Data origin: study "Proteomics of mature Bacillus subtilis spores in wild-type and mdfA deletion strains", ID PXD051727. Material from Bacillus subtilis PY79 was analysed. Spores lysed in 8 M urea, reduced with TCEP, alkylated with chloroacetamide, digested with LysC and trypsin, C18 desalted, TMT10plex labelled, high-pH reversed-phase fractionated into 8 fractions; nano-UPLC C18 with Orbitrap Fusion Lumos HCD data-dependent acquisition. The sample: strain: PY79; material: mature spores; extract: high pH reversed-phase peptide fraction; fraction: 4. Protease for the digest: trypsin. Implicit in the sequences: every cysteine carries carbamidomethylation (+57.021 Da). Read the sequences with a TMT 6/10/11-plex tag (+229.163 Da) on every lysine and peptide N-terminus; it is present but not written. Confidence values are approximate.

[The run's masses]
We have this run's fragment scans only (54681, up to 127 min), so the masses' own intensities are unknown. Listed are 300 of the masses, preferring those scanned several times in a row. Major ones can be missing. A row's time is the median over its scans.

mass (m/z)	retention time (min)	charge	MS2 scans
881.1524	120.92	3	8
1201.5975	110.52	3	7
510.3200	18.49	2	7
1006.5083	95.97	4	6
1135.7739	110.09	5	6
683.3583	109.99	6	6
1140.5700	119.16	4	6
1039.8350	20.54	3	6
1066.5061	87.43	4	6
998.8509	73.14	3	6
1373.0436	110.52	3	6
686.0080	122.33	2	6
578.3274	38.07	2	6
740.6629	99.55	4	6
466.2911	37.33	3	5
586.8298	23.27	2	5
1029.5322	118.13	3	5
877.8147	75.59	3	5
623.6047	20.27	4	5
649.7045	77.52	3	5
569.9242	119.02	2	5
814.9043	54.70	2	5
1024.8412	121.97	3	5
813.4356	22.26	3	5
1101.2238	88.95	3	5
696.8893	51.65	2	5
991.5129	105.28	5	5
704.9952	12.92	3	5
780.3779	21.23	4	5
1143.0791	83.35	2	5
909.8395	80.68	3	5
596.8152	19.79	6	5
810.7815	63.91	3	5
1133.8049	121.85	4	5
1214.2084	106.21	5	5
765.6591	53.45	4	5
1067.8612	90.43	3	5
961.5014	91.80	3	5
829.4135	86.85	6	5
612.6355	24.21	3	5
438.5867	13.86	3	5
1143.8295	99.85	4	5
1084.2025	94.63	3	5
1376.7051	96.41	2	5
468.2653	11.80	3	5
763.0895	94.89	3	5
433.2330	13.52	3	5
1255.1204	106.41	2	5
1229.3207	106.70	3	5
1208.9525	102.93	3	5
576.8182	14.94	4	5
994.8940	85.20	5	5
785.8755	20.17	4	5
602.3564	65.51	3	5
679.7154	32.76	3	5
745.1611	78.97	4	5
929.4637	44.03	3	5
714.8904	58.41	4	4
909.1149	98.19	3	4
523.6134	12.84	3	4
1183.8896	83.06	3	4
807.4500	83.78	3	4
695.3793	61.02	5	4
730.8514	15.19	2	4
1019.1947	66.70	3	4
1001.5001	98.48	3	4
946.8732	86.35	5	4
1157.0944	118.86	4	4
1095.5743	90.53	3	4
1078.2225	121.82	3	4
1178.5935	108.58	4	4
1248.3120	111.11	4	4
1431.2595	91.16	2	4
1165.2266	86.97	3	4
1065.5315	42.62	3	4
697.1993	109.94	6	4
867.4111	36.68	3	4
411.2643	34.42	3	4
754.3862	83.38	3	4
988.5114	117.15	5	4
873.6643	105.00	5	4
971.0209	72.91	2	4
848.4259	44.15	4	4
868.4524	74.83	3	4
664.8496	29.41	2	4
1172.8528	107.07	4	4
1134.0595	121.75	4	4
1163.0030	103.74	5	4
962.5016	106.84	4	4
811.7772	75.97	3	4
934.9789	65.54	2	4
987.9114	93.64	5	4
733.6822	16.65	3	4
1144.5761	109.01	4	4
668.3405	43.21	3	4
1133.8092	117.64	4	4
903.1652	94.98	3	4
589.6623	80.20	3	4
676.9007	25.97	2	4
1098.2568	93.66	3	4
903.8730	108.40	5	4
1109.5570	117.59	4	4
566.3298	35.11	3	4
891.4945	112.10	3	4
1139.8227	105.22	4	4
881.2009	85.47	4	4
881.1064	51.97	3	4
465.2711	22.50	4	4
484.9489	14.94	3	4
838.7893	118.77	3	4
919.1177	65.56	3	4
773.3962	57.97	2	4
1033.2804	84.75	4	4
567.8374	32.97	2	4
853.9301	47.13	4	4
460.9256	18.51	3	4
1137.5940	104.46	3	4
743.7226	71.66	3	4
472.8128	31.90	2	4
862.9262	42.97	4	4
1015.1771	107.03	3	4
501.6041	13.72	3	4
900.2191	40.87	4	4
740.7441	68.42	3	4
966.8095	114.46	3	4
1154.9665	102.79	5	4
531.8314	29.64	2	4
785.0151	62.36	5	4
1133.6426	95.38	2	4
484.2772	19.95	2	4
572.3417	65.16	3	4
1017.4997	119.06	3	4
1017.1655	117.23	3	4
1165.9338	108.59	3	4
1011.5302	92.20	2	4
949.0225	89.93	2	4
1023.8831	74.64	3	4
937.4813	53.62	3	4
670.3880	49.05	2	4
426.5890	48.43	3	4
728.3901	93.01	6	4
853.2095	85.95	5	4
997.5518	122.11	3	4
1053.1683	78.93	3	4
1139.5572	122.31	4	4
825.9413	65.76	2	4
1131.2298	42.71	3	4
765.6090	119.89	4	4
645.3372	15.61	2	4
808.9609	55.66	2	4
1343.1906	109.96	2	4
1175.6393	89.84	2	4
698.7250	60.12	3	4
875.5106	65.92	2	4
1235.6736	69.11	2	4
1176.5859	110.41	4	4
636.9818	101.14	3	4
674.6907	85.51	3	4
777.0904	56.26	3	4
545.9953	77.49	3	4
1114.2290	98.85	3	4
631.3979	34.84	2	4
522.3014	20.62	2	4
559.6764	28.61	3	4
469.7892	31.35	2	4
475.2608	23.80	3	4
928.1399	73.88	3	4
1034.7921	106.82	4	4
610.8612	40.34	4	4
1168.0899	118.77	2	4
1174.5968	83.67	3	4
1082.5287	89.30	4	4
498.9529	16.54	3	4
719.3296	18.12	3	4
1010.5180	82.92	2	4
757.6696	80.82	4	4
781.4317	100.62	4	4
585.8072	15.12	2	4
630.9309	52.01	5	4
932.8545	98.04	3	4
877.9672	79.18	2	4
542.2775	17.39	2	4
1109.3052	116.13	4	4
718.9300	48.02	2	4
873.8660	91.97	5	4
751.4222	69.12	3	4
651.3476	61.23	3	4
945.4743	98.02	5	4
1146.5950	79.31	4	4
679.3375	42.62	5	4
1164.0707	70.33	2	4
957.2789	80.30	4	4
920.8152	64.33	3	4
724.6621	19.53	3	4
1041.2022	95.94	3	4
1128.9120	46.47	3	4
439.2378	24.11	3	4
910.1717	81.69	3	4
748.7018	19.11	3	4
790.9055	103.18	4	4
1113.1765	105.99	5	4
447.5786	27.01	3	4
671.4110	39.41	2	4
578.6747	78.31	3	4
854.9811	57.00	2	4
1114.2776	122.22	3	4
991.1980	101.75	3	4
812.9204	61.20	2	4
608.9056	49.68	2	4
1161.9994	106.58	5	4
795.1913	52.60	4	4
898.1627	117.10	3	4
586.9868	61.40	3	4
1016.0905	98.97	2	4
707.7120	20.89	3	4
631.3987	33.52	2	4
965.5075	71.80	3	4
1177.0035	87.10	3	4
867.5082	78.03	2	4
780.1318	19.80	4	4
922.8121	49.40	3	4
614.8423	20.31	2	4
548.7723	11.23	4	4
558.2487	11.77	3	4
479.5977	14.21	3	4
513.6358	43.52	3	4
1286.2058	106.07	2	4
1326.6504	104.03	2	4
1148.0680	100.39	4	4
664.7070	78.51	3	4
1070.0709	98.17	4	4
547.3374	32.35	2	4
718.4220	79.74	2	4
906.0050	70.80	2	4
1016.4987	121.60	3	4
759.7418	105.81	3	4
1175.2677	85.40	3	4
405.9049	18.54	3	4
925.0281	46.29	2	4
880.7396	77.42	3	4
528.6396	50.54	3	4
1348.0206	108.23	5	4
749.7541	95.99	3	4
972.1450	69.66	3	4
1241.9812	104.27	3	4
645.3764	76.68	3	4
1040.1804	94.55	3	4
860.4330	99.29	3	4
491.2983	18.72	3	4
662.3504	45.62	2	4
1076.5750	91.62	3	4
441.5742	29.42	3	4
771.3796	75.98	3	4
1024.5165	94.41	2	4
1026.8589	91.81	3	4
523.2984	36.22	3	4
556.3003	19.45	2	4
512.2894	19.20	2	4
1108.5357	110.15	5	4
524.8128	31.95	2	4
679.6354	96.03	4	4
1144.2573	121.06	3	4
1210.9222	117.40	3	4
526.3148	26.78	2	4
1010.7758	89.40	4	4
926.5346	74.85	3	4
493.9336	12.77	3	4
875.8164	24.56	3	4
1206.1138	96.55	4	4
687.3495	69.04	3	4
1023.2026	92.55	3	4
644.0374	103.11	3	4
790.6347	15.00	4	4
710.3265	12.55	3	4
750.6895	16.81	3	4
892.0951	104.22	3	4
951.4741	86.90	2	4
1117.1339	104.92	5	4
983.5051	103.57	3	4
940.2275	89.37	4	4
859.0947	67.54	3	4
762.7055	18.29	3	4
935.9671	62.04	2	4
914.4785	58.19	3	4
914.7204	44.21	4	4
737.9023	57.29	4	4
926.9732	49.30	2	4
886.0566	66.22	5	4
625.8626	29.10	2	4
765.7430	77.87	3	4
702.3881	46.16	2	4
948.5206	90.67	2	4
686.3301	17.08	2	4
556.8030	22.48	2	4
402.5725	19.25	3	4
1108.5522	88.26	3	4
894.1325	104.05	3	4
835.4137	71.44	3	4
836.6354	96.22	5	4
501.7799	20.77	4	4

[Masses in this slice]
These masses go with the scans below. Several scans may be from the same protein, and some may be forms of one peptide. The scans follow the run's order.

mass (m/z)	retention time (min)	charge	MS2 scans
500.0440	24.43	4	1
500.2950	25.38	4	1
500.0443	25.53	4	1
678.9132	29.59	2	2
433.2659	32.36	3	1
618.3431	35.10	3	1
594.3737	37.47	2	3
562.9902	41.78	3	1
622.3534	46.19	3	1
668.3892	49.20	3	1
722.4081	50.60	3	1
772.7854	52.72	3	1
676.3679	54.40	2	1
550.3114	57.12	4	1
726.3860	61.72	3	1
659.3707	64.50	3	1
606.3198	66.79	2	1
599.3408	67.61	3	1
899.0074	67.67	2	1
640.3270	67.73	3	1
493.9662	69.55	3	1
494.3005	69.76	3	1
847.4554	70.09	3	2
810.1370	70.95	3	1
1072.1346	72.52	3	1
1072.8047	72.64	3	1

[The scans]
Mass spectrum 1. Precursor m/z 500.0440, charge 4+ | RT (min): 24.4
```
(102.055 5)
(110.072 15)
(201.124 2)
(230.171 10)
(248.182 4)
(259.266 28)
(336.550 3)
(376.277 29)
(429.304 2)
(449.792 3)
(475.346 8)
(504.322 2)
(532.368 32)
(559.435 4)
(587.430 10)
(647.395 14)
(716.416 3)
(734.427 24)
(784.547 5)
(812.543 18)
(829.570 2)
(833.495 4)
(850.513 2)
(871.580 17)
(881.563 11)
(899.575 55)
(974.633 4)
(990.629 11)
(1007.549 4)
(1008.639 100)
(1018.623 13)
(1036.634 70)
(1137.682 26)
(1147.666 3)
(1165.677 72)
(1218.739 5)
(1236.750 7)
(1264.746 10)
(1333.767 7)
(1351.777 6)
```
Peptide: KPQSHEVSNGVK
Confidence: very likely
Runners-up: nothing close
Source protein: 5-deoxy-glucuronate isomerase (iolB, P42413)
Peak identities: 102.06 = immonium E, 110.07 = immonium H, 230.17 = cleaved tag, 376.28 = y1, 475.35 = y2, 532.37 = y3, 559.44 = a1, 587.43 = b1, 716.42 = y5-NH3, 784.55 = a3, 812.54 = b3, 871.58 = a4, 881.56 = b4-H2O, 899.58 = b4, 1008.64 = a5, 1018.62 = b5-H2O, 1036.63 = b5, 1137.68 = a6, 1147.67 = b6-H2O, 1165.68 = b6, 1236.75 = a7, 1264.75 = b7, 1333.77 = b8-H2O, 1351.78 = b8

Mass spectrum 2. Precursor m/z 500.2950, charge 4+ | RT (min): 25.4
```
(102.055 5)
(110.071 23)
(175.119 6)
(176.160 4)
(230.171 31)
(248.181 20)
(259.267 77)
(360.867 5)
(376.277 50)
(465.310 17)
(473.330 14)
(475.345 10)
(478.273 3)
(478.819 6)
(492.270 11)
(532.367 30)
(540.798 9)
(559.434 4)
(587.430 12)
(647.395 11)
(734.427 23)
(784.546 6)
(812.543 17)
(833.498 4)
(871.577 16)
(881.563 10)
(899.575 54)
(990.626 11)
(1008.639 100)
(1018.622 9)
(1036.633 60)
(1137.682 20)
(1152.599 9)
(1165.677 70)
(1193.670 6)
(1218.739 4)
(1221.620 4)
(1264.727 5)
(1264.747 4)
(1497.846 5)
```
Against scan 1, this peptide measures about 1.00 Da heavier. Shared peaks include that scan's b3, b4, b5, b6, b7, y1, y2 and y3.
Peptide: KPQSHEVSN[Deamidated]GVK
Confidence: near certain
Runners-up: nothing close
Source protein: 5-deoxy-glucuronate isomerase (iolB, P42413)
Peak identities: 102.06 = immonium E, 110.07 = immonium H, 230.17 = cleaved tag, 376.28 = y1, 475.35 = y2, 532.37 = y3, 559.43 = a1, 587.43 = b1, 647.40 = y4, 734.43 = y5, 784.55 = a3, 812.54 = b3, 833.50 = y6, 871.58 = a4, 881.56 = b4-H2O, 899.58 = b4, 1008.64 = a5, 1018.62 = b5-H2O, 1036.63 = b5, 1137.68 = a6, 1165.68 = b6, 1264.75 = b7

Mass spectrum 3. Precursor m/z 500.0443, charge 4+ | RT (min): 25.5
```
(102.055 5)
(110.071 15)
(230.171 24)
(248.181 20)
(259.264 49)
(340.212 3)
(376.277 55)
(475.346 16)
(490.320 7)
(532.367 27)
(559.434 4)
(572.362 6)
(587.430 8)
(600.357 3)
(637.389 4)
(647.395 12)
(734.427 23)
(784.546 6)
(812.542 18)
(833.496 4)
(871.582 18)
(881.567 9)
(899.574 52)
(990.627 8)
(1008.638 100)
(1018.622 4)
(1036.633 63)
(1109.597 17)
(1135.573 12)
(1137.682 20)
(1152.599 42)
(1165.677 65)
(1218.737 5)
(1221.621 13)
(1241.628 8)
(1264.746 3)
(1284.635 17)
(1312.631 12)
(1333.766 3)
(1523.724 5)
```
Same precursor as scan 1. Recurring here: scan 1's b3, b4, b5, b6, b7, y1, y2 and y3.
Peptide: KPQSHEVSNGVK
Confidence: very likely
Runners-up: nothing close
Source protein: 5-deoxy-glucuronate isomerase (iolB, P42413)
Peak identities: 102.06 = immonium E, 110.07 = immonium H, 230.17 = cleaved tag, 376.28 = y1, 475.35 = y2, 532.37 = y3, 559.43 = a1, 587.43 = b1, 784.55 = a3, 812.54 = b3, 871.58 = a4, 881.57 = b4-H2O, 899.57 = b4, 1008.64 = a5, 1018.62 = b5-H2O, 1036.63 = b5, 1137.68 = a6, 1165.68 = b6, 1264.75 = b7, 1333.77 = b8-H2O

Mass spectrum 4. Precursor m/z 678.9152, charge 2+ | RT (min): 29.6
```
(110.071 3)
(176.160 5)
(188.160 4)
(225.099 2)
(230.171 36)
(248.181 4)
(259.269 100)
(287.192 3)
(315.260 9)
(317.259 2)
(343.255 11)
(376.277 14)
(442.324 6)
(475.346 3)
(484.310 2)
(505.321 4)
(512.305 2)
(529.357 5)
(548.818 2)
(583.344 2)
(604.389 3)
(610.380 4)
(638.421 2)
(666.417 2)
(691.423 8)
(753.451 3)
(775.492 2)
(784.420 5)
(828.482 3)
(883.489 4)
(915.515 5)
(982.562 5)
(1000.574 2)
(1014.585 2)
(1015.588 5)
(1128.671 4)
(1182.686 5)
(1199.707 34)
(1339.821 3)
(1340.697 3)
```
Peptide: IVSHSVEK
Confidence: near certain
Runners-up: nothing close
Source protein: Peptide deformylase 2 (defB, Q45495)
Peak identities: 110.07 = immonium H, 230.17 = cleaved tag, 315.26 = a1, 343.26 = b1, 376.28 = y1, 442.32 = b2, 505.32 = y2, 529.36 = b3, 604.39 = y3, 638.42 = a4, 666.42 = b4, 691.42 = y4, 753.45 = b5, 828.48 = y5, 915.52 = y6, 1014.59 = y7

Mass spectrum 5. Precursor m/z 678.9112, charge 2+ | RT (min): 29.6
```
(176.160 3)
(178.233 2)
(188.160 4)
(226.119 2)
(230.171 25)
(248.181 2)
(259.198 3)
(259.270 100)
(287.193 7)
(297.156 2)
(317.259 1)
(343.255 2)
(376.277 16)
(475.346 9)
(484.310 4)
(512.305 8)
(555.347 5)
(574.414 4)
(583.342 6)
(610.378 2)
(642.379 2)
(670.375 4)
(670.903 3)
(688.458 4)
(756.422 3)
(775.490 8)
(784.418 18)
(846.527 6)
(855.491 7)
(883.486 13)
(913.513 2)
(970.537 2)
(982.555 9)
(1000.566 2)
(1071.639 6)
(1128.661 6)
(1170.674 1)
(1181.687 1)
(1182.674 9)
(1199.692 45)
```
Peptide: IVSHSVEK
Confidence: very likely
Runners-up: nothing close
Source protein: Peptide deformylase 2 (defB, Q45495)
Peak identities: 230.17 = cleaved tag, 343.26 = b1, 376.28 = y1

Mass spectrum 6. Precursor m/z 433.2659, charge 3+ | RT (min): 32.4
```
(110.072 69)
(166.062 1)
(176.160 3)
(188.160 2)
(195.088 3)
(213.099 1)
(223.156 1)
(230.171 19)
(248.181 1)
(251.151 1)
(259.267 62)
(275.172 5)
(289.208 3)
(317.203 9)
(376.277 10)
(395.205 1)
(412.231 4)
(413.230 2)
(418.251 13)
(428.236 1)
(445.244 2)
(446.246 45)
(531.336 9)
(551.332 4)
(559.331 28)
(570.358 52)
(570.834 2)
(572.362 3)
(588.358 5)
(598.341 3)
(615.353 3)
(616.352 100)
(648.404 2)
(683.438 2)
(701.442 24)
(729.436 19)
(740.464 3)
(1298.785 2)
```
Peptide: RN[Deamidated]GGIGHK
Confidence: very likely
Runners-up: nothing close
Peak identities: 110.07 = immonium H, 230.17 = cleaved tag, 251.15 = b2++, 376.28 = y1, 570.36 = y3, 615.35 = b4, 683.44 = y4, 740.46 = y5

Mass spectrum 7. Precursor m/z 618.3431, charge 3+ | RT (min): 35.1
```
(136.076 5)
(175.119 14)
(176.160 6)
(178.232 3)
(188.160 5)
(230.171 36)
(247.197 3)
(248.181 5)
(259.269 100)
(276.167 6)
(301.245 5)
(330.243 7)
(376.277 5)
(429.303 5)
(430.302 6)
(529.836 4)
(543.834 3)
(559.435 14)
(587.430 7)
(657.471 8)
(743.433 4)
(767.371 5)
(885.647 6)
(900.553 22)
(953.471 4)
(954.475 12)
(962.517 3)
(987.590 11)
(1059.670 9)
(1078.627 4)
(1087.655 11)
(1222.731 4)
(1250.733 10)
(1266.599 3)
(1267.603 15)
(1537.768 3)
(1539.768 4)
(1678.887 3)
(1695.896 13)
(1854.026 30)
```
Peptide: KPTDSVYISNDR
Confidence: very likely
Runners-up: nothing close
Source protein: 5-deoxy-glucuronate isomerase (iolB, P42413)
Peak identities: 136.08 = immonium Y, 175.12 = y1, 230.17 = cleaved tag, 543.83 = b6++, 559.44 = a1, 587.43 = b1, 767.37 = y6, 900.55 = b4, 953.47 = y8, 987.59 = b5, 1266.60 = y11

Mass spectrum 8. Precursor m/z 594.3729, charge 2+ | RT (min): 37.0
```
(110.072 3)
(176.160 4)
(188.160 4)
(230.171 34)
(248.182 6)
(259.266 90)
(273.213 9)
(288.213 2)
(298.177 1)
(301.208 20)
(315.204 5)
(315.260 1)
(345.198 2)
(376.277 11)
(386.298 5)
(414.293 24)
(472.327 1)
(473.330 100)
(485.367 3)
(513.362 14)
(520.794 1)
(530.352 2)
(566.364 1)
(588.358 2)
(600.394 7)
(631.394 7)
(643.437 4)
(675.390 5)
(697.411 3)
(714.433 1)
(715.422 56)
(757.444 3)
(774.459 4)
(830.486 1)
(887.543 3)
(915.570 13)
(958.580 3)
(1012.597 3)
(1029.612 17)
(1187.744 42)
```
Peptide: ALVSDPK
Confidence: near certain
Runners-up: nothing close
Source protein: Uncharacterized protein YraE (yraE, O06011)
Peak identities: 230.17 = cleaved tag, 273.21 = a1, 301.21 = b1, 376.28 = y1, 386.30 = a2, 414.29 = b2, 473.33 = y2, 485.37 = a3, 513.36 = b3, 588.36 = y3, 600.39 = b4, 675.39 = y4, 697.41 = b5-H2O, 715.42 = b5, 774.46 = y5, 887.54 = y6, 1187.74 = p

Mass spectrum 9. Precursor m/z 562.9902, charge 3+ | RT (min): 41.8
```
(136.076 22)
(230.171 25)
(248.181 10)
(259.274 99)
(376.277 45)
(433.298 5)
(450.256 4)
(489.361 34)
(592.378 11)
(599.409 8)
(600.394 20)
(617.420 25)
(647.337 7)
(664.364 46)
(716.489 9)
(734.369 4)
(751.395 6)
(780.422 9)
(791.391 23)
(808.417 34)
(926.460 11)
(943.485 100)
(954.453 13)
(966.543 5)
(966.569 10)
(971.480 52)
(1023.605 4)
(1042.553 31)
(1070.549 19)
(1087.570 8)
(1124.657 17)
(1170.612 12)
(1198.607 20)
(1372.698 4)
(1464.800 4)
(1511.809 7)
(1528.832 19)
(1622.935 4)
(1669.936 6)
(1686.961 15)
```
Peptide: RYDSGYVQLK
Confidence: near certain
Runners-up: nothing close
Source protein: Inositol 2-dehydrogenase/D-chiro-inositol 3-dehydrogenase (iolG, P26935)
Peak identities: 136.08 = immonium Y, 230.17 = cleaved tag, 376.28 = y1, 489.36 = y2, 599.41 = y3-H2O, 600.39 = y3-NH3, 617.42 = y3, 647.34 = b3-NH3, 664.36 = b3, 716.49 = y4, 734.37 = b4-NH3, 751.40 = b4, 780.42 = a5, 791.39 = b5-NH3, 808.42 = b5, 943.49 = a6, 954.45 = b6-NH3, 971.48 = b6, 1023.61 = y7, 1042.55 = a7, 1070.55 = b7, 1170.61 = a8, 1198.61 = b8, 1686.96 = p

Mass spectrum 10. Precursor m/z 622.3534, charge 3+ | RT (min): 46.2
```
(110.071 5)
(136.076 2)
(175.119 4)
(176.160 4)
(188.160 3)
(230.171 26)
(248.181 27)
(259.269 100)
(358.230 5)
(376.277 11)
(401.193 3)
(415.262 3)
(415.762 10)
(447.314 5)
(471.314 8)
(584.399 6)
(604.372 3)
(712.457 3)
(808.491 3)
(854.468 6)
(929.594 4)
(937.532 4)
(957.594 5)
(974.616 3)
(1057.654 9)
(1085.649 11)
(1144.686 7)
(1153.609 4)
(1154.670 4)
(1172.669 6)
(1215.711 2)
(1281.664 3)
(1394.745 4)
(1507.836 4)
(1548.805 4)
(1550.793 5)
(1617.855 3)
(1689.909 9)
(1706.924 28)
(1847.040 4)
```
Peptide: QLIQSEEEFKR
Confidence: very likely
Runners-up: nothing close
Source protein: Monothiol bacilliredoxin BrxC (brxC, P39914)
Peak identities: 175.12 = y1, 230.17 = cleaved tag, 358.23 = b1, 471.31 = b2, 584.40 = b3, 712.46 = b4, 808.49 = y4, 937.53 = y5, 1153.61 = y7, 1281.66 = y8, 1394.75 = y9, 1507.84 = y10

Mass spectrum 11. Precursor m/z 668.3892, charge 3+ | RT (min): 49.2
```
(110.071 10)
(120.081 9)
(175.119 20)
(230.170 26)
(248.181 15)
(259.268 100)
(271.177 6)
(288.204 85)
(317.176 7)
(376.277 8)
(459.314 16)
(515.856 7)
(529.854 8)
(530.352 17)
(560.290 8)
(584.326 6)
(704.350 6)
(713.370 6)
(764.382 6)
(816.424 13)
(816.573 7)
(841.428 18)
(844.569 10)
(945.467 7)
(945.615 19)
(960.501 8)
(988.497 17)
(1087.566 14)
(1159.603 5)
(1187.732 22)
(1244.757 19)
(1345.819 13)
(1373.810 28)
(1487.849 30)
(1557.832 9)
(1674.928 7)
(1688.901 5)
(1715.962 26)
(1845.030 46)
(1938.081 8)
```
Peptide: VKGTTLEGENIDIR
Confidence: near certain
Runners-up: nothing close
Source protein: Peptide deformylase 2 (defB, Q45495)
Peak identities: 175.12 = y1, 230.17 = cleaved tag, 271.18 = y2-NH3, 288.20 = y2, 529.85 = b6++, 816.42 = y7, 816.57 = a4, 844.57 = b4, 945.47 = y8, 945.62 = b5, 1159.60 = y10, 1244.76 = b8, 1345.82 = a9, 1373.81 = b9, 1487.85 = b10, 1674.93 = y13, 1715.96 = b12

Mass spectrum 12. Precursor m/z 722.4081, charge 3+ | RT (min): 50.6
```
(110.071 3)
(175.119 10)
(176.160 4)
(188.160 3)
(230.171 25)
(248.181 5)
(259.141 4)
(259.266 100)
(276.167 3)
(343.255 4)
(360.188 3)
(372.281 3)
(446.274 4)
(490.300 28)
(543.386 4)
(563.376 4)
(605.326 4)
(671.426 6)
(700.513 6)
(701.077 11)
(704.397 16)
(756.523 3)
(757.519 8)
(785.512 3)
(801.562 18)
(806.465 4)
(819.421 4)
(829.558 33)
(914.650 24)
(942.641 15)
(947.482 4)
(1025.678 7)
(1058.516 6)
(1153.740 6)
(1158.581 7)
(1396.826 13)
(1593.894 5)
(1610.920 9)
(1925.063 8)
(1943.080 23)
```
Peptide: LKEIM[Oxidation]QQDVDITTR as its M+1 isotope
Confidence: near certain
Runners-up: nothing close
Source protein: Uncharacterized protein YraE (yraE, O06011)
Peak identities: 175.12 = y1, 230.17 = cleaved tag, 259.14 = y2-NH3, 276.17 = y2, 343.26 = b1, 360.19 = y3-NH3, 490.30 = y4, 605.33 = y5, 700.51 = b2, 704.40 = y6, 801.56 = a3, 819.42 = y7, 829.56 = b3, 914.65 = a4, 942.64 = b4, 947.48 = y8, 1025.68 = b5-CH4SO, 1058.52 = y9-NH3, 1153.74 = b6-CH4SO, 1158.58 = y10-CH4SO, 1396.83 = b8-CH4SO, 1610.92 = b10-CH4SO

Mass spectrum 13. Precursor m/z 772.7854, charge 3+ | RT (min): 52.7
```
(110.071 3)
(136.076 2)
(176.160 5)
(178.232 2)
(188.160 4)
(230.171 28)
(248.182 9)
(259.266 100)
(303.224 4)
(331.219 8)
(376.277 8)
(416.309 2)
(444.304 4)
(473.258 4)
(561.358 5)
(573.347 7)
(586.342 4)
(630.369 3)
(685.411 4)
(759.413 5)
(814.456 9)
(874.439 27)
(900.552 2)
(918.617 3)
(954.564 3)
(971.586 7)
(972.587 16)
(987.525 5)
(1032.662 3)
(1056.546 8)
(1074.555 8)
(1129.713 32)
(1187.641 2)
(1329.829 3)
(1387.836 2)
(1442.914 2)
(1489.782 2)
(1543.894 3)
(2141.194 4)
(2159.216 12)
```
Peptide: TIEGEDISIPNKGQK
Confidence: near certain
Runners-up: nothing close
Source protein: Sporulation thiol-disulfide oxidoreductase A (stoA, O31687)
Peak identities: 230.17 = cleaved tag, 303.22 = a1, 331.22 = b1, 376.28 = y1, 416.31 = a2, 444.30 = b2, 561.36 = y3, 573.35 = b3, 630.37 = b4, 759.41 = b5, 874.44 = b6, 918.62 = y4, 987.53 = b7, 1032.66 = y5, 1056.55 = b8-H2O, 1074.56 = b8, 1129.71 = y6, 1187.64 = b9, 1329.83 = y8, 1442.91 = y9

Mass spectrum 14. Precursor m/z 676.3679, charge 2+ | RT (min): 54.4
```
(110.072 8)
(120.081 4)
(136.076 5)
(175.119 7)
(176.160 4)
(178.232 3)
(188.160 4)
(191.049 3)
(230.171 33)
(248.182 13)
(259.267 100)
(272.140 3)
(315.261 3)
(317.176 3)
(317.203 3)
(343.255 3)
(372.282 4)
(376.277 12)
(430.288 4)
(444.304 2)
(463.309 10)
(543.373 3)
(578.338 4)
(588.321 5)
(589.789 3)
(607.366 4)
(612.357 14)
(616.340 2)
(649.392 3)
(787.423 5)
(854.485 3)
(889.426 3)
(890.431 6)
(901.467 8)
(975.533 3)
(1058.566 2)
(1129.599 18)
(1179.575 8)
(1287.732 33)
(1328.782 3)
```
Peptide: M[Oxidation]ITMENIVR
Confidence: very likely
Runners-up: nothing close
Source protein: Peptide deformylase 2 (defB, Q45495)
Peak identities: 175.12 = y1, 230.17 = cleaved tag, 612.36 = y5-H2O, 787.42 = b5-CH4SO, 901.47 = b6-CH4SO, 975.53 = y8

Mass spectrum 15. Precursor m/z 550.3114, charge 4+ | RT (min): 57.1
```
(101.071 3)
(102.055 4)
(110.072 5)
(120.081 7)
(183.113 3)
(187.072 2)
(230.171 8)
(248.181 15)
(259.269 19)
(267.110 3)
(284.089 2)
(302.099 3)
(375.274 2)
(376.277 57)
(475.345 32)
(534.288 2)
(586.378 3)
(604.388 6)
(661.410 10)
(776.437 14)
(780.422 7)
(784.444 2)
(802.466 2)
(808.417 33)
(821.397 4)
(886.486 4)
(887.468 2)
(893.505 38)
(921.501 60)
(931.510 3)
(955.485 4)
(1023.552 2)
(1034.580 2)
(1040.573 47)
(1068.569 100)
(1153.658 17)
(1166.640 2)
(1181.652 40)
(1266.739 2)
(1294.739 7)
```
Peptide: HESPQIFIIQN[Deamidated]GEVK
Confidence: very likely
Runners-up: nothing close
Source protein: Monothiol bacilliredoxin BrxC (brxC, P39914)
Peak identities: 101.07 = immonium Q, 102.06 = immonium E, 110.07 = immonium H, 120.08 = immonium F, 187.07 = internal GE, 230.17 = cleaved tag, 284.09 = internal N[Deamidated]GE-H2O, 302.10 = internal N[Deamidated]GE, 376.28 = y1, 475.35 = y2, 586.38 = y3-H2O, 604.39 = y3, 661.41 = y4, 776.44 = y5, 780.42 = a5, 808.42 = b5, 886.49 = y6-H2O, 887.47 = y6-NH3, 893.51 = a6, 921.50 = b6, 1040.57 = a7, 1068.57 = b7, 1153.66 = a8, 1181.65 = b8, 1266.74 = a9, 1294.74 = b9

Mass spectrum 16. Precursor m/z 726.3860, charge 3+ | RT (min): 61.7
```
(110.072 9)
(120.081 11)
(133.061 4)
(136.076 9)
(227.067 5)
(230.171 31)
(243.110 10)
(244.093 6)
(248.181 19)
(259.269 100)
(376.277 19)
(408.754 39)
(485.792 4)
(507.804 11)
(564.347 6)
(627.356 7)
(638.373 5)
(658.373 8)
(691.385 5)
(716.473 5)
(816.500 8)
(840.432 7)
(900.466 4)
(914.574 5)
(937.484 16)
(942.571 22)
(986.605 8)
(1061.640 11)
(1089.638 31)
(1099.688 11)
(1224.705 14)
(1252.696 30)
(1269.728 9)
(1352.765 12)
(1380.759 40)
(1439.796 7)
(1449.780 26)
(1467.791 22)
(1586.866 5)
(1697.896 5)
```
Peptide: EKPEFYQSFTTVQN as its M+1 isotope
Confidence: near certain
Runners-up: nothing close
Source protein: Inositol 2-dehydrogenase/D-chiro-inositol 3-dehydrogenase (iolG, P26935)
Peak identities: 120.08 = immonium F, 133.06 = y1, 136.08 = immonium Y, 230.17 = cleaved tag, 243.11 = y2-H2O, 244.09 = y2-NH3, 716.47 = b2, 900.47 = b11-NH3++, 914.57 = a4, 942.57 = b4, 1061.64 = a5, 1089.64 = b5, 1224.71 = a6, 1252.70 = b6, 1352.77 = a7, 1380.76 = b7, 1439.80 = a8, 1449.78 = b8-H2O, 1467.79 = b8, 1697.90 = b10-H2O

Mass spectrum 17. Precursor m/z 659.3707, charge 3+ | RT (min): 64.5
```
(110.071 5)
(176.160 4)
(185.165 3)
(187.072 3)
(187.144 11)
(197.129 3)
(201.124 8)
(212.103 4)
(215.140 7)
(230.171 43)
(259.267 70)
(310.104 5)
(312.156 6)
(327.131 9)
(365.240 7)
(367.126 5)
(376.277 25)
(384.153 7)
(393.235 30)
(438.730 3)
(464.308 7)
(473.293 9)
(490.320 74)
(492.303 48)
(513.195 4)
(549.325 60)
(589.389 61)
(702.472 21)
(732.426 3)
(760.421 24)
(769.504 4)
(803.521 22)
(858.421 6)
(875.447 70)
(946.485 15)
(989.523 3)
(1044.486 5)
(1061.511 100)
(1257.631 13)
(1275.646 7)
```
Peptide: ILIAEHYEELCK
Confidence: toss-up
Runners-up: QNKPADNSGETK, long shot
Source protein: Glucosamine-6-phosphate deaminase 2 (gamA, O31458), if the peptide is right
Peak identities (first sequence): 110.07 = immonium H, 230.17 = cleaved tag, 376.28 = y1, 760.42 = y4-H2O, 769.50 = b5
Probably mixed in: YVGPNDADITLVNK [z=3] - 490.32 = y2, 492.30 = b2, 549.33 = b3, 589.39 = y3, 702.47 = y4, 803.52 = y5, 875.45 = b6, 946.49 = b7, 1061.51 = b8, 1275.65 = b10

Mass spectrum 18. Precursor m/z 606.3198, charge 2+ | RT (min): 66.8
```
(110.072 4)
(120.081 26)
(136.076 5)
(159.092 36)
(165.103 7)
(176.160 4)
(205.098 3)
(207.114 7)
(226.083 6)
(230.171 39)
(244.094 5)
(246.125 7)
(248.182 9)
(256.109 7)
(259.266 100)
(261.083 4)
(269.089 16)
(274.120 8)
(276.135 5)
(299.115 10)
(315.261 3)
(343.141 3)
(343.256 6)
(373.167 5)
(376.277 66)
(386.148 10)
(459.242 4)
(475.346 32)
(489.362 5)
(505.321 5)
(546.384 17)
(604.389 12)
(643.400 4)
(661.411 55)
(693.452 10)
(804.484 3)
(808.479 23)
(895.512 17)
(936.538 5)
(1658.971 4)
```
Peptide: unknown

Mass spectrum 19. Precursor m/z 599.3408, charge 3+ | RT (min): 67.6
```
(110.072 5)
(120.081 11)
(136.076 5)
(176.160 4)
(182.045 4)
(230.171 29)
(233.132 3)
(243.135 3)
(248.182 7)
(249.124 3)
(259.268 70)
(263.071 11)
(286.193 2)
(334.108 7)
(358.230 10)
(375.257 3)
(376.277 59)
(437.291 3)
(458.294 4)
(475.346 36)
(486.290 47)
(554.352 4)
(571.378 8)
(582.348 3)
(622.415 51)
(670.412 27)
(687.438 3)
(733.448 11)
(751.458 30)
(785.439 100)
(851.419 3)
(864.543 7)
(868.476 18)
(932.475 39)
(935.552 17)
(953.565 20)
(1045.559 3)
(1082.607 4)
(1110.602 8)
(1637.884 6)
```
Peptide: QQLADM[Oxidation]IEFVK
Confidence: near certain
Runners-up: nothing close
Source protein: Peptide deformylase 2 (defB, Q45495)
Peak identities: 120.08 = immonium F, 230.17 = cleaved tag, 243.14 = internal IE, 263.07 = internal DM[Oxidation], 334.11 = internal ADM[Oxidation], 358.23 = b1, 376.28 = y1, 458.29 = a2, 475.35 = y2, 486.29 = b2, 571.38 = a3, 582.35 = b3-NH3, 622.42 = y3, 670.41 = b4, 733.45 = y4-H2O, 751.46 = y4, 785.44 = b5, 864.54 = y5, 868.48 = b6-CH4SO, 932.48 = b6, 1045.56 = b7, 1110.60 = b8-CH4SO

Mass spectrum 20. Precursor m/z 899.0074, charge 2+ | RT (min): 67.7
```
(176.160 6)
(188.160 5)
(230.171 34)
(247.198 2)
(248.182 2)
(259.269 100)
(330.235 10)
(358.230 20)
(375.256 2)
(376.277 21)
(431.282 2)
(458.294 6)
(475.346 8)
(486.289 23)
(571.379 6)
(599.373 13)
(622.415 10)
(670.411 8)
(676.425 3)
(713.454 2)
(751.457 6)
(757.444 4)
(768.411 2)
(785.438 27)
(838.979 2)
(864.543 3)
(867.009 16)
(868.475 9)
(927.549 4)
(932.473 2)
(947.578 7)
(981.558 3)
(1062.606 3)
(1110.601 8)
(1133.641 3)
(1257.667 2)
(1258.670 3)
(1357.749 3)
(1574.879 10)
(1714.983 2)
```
Peptide: QQLADM[Oxidation]IEFVK as its M+1 isotope
Confidence: near certain
Runners-up: nothing close
Source protein: Peptide deformylase 2 (defB, Q45495)
Peak identities: 230.17 = cleaved tag, 330.24 = a1, 358.23 = b1, 376.28 = y1, 458.29 = a2, 475.35 = y2, 486.29 = b2, 571.38 = a3, 599.37 = b3, 622.42 = y3, 670.41 = b4, 751.46 = y4, 757.44 = a5, 768.41 = b5-NH3, 785.44 = b5, 864.54 = y5, 868.48 = b6-CH4SO, 932.47 = b6, 947.58 = y6-CH4SO, 981.56 = b7-CH4SO, 1062.61 = y7-CH4SO, 1110.60 = b8-CH4SO, 1133.64 = y8-CH4SO, 1257.67 = b9-CH4SO, 1258.67 = b9-CH4SO 13C

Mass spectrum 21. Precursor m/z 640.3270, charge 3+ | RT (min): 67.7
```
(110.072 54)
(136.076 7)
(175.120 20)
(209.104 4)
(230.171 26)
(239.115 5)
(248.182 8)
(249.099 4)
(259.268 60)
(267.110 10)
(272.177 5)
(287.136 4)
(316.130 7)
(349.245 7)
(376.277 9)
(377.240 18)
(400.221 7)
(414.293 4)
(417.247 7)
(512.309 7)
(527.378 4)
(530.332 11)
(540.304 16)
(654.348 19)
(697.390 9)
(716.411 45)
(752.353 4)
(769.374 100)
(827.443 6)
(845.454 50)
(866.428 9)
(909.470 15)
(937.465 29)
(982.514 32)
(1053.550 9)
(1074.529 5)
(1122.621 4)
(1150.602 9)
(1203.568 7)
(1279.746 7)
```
Peptide: FYNDPAHEWILER
Confidence: near certain
Runners-up: nothing close
Source protein: 5-deoxy-glucuronate isomerase (iolB, P42413)
Peak identities: 110.07 = immonium H, 136.08 = immonium Y, 175.12 = y1, 209.10 = internal AH, 230.17 = cleaved tag, 239.12 = internal HE-CO, 249.10 = internal HE-H2O, 267.11 = internal HE, 287.14 = y2-NH3, 316.13 = internal EW, 349.25 = a1, 377.24 = b1, 400.22 = y3-NH3, 417.25 = y3, 512.31 = a2, 530.33 = y4, 540.30 = b2, 654.35 = b3, 716.41 = y5, 752.35 = b4-NH3, 769.37 = b4, 827.44 = y6-H2O, 845.45 = y6, 866.43 = b5, 909.47 = a6, 937.47 = b6, 982.51 = y7, 1053.55 = y8, 1074.53 = b7, 1150.60 = y9, 1203.57 = b8

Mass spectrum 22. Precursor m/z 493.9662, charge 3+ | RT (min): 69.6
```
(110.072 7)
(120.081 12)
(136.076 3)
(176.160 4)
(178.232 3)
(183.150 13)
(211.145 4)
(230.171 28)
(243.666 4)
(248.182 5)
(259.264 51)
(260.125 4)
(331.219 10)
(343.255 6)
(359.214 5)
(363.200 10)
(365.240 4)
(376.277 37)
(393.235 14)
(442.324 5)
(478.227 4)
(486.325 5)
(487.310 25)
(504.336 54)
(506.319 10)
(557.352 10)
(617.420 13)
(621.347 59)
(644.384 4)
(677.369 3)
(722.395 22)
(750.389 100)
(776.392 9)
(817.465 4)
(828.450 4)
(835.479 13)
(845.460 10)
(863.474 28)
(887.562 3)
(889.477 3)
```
Peptide: YIDELIQK
Confidence: near certain
Runners-up: nothing close
Source protein: Intracellular exo-alpha-L-arabinofuranosidase 2 (abf2, P94552)
Peak identities: 136.08 = immonium Y, 230.17 = cleaved tag, 365.24 = a1, 376.28 = y1, 393.24 = b1, 486.33 = y2-H2O, 487.31 = y2-NH3, 504.34 = y2, 506.32 = b2, 617.42 = y3, 621.35 = b3, 722.40 = a4, 750.39 = b4, 835.48 = a5, 845.46 = b5-H2O, 863.47 = b5

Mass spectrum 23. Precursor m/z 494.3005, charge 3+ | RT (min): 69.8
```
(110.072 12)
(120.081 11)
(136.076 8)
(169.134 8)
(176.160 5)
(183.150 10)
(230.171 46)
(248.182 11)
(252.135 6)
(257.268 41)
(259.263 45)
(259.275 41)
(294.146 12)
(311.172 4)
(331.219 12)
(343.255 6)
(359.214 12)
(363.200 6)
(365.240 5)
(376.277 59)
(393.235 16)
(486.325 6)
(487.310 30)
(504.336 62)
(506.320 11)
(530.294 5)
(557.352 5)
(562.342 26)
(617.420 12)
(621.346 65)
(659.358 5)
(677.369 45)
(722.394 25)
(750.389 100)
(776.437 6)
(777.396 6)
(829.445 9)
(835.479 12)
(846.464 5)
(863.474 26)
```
Peptide: YIDELIQK as its M+1 isotope
Confidence: near certain
Runners-up: nothing close
Source protein: Intracellular exo-alpha-L-arabinofuranosidase 2 (abf2, P94552)
Peak identities: 136.08 = immonium Y, 230.17 = cleaved tag, 365.24 = a1, 376.28 = y1, 393.24 = b1, 486.33 = y2-H2O, 487.31 = y2-NH3, 504.34 = y2, 506.32 = b2, 617.42 = y3, 621.35 = b3, 722.39 = a4, 750.39 = b4, 835.48 = a5, 863.47 = b5

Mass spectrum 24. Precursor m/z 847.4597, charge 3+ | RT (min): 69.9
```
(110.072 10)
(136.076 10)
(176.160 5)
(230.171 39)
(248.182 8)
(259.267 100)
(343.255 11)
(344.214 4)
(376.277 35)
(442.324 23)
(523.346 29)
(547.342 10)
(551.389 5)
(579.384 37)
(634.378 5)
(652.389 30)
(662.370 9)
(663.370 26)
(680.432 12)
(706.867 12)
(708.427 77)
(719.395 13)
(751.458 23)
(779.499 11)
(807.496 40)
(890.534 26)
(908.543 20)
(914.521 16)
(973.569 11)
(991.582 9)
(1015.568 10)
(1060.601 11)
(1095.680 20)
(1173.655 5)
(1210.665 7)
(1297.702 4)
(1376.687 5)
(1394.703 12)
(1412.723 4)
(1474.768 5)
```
Peptide: LVHEVTTSNSDLTYVEFK
Confidence: near certain
Runners-up: nothing close
Source protein: 5-deoxy-glucuronate isomerase (iolB, P42413)
Peak identities: 110.07 = immonium H, 136.08 = immonium Y, 230.17 = cleaved tag, 343.26 = b1, 376.28 = y1, 442.32 = b2, 523.35 = y2, 551.39 = a3, 579.38 = b3, 634.38 = y3-H2O, 652.39 = y3, 680.43 = a4, 706.87 = b11++, 708.43 = b4, 751.46 = y4, 779.50 = a5, 807.50 = b5, 890.53 = b6-H2O, 908.54 = b6, 914.52 = y5, 991.58 = b7-H2O, 1015.57 = y6, 1210.67 = b9, 1297.70 = b10, 1412.72 = b11

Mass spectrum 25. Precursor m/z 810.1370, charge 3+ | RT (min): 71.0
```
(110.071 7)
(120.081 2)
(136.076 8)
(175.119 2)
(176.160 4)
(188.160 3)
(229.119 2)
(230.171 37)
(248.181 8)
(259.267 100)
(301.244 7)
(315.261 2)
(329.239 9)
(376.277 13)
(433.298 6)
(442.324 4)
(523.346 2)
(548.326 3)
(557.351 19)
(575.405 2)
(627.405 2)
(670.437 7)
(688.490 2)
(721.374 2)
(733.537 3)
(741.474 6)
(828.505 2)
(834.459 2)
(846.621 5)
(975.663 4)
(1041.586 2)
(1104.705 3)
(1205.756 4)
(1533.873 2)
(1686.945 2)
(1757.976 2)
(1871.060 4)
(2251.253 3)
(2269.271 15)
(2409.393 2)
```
Peptide: VLDLASGSSYTEELKK as its M+1 isotope
Confidence: near certain
Runners-up: nothing close
Source protein: 5-deoxy-glucuronate isomerase (iolB, P42413)
Peak identities: 136.08 = immonium Y, 230.17 = cleaved tag, 301.24 = a1, 329.24 = b1, 376.28 = y1, 442.32 = b2, 557.35 = b3, 670.44 = b4, 733.54 = y2, 741.47 = b5, 828.51 = b6, 846.62 = y3, 975.66 = y4, 1041.59 = b9-H2O, 1104.71 = y5, 1205.76 = y6, 1686.95 = y11, 1757.98 = y12, 1871.06 = y13

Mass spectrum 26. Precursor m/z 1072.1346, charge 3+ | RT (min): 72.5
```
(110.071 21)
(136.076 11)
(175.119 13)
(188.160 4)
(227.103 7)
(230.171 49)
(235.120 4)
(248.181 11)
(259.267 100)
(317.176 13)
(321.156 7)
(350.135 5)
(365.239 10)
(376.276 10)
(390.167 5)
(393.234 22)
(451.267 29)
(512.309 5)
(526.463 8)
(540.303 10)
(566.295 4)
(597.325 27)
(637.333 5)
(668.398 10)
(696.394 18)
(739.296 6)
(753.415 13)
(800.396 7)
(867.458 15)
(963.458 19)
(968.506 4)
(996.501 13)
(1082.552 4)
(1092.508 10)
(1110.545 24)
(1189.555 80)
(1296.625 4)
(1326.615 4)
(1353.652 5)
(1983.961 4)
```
Peptide: YFGVGNENWGCGGNM[Oxidation]HPEYYADLYR
Confidence: near certain
Runners-up: nothing close
Source protein: Intracellular exo-alpha-L-arabinofuranosidase 2 (abf2, P94552)
Peak identities: 110.07 = immonium H, 136.08 = immonium Y, 175.12 = y1, 227.10 = internal PE, 230.17 = cleaved tag, 235.12 = internal HP, 321.16 = y2-NH3, 350.14 = internal YAD, 365.24 = a1, 390.17 = internal PEY, 393.23 = b1, 451.27 = y3, 512.31 = a2, 540.30 = b2, 566.30 = y4, 597.33 = b3, 637.33 = y5, 668.40 = a4, 696.39 = b4, 739.30 = internal PEYYAD, 753.42 = b5, 800.40 = y6, 867.46 = b6, 963.46 = y7, 968.51 = a7, 996.50 = b7, 1082.55 = a8, 1092.51 = y8, 1110.55 = b8, 1189.56 = y9, 1296.63 = b9, 1326.62 = y10, 1353.65 = b10

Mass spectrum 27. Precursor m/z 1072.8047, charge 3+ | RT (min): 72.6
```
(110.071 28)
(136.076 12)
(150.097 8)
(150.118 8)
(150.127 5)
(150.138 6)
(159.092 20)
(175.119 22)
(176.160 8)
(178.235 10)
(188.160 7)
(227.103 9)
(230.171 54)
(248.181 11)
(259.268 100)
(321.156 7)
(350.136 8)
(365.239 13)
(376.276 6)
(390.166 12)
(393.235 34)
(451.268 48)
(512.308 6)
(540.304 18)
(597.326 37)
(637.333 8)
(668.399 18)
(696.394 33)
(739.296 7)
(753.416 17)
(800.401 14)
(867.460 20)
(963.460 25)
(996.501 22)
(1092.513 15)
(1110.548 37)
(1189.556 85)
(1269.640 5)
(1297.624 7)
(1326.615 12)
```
Peptide: YFGVGNENWGCGGNM[Oxidation]HPEYYADLYR as its M+2 isotope
Confidence: likely
Runners-up: YFGVGNENW[Oxidation]GCGGNMHPEYYADLYR as its M+2 isotope, long shot; YFGVGNENWGCGGN[Deamidated]M[Oxidation]HPEYYADLYR as its M+1 isotope, long shot
Source protein: Intracellular exo-alpha-L-arabinofuranosidase 2 (abf2, P94552)
Peak identities (first sequence): 110.07 = immonium H, 136.08 = immonium Y, 159.09 = immonium W, 175.12 = y1, 227.10 = internal PE, 230.17 = cleaved tag, 321.16 = y2-NH3, 350.14 = internal YAD, 365.24 = a1, 390.17 = internal PEY, 393.24 = b1, 451.27 = y3, 512.31 = a2, 540.30 = b2, 597.33 = b3, 637.33 = y5, 668.40 = a4, 696.39 = b4, 739.30 = internal PEYYAD, 753.42 = b5, 800.40 = y6, 867.46 = b6, 963.46 = y7, 996.50 = b7, 1092.51 = y8, 1110.55 = b8, 1189.56 = y9, 1326.62 = y10

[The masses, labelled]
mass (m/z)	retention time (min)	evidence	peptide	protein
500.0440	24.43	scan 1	KPQSHEVSNGVK	iolB
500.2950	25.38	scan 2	KPQSHEVSN[Deamidated]GVK	iolB
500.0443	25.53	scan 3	KPQSHEVSNGVK	iolB
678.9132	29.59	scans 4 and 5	IVSHSVEK	defB
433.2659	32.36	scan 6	RN[Deamidated]GGIGHK	-
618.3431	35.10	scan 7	KPTDSVYISNDR	iolB
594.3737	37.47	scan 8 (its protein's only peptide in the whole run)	ALVSDPK	yraE (rests on one peptide)
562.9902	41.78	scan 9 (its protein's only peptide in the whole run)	RYDSGYVQLK	iolG (rests on one peptide)
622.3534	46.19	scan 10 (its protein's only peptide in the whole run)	QLIQSEEEFKR	brxC (rests on one peptide)
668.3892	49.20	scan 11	VKGTTLEGENIDIR	defB
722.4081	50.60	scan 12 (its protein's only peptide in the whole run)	LKEIM[Oxidation]QQDVDITTR as its M+1 isotope	yraE (rests on one peptide)
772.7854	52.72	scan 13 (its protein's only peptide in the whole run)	TIEGEDISIPNKGQK	stoA (rests on one peptide)
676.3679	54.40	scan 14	M[Oxidation]ITMENIVR	defB
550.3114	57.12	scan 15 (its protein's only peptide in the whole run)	HESPQIFIIQN[Deamidated]GEVK	brxC (rests on one peptide)
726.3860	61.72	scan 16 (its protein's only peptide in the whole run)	EKPEFYQSFTTVQN as its M+1 isotope	iolG (rests on one peptide)
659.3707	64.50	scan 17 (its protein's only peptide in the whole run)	ILIAEHYEELCK (uncertain)	gamA, if the peptide is right (rests on one peptide)
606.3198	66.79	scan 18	no label	-
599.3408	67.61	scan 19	QQLADM[Oxidation]IEFVK	defB
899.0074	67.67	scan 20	QQLADM[Oxidation]IEFVK as its M+1 isotope	defB
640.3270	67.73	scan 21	FYNDPAHEWILER	iolB
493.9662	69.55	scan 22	YIDELIQK	abf2
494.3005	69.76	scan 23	YIDELIQK as its M+1 isotope	abf2
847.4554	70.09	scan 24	LVHEVTTSNSDLTYVEFK	iolB
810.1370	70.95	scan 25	VLDLASGSSYTEELKK as its M+1 isotope	iolB
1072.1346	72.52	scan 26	YFGVGNENWGCGGNM[Oxidation]HPEYYADLYR	abf2
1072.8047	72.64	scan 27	YFGVGNENWGCGGNM[Oxidation]HPEYYADLYR as its M+2 isotope (modification uncertain)	abf2

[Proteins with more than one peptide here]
- Scans 1, 2, 3, 7, 21, 24 and 25: 5 peptides of 5-deoxy-glucuronate isomerase (iolB, P42413). These scans cover residues 7-52, 86-97 and 259-271 of its 271 residues.
- Scans 4, 5, 11, 14, 19 and 20: 4 peptides of Peptide deformylase 2 (defB, Q45495). These scans cover residues 1-9, 32-42, 94-101 and 129-142 of its 184 residues.
- Scans 8 and 12: 2 peptides of Uncharacterized protein YraE (yraE, O06011). These scans cover residues 30-50 of its 65 residues.
- Scans 9 and 16: 2 peptides of Inositol 2-dehydrogenase/D-chiro-inositol 3-dehydrogenase (iolG, P26935). These scans cover residues 128-137 and 331-344 of its 344 residues.
- Scans 10 and 15: 2 peptides of Monothiol bacilliredoxin BrxC (brxC, P39914). These scans cover residues 4-14 and 76-90 of its 108 residues.
- Scans 22, 23, 26 and 27: 2 peptides of Intracellular exo-alpha-L-arabinofuranosidase 2 (abf2, P94552). These scans cover residues 166-190 and 268-275 of its 495 residues.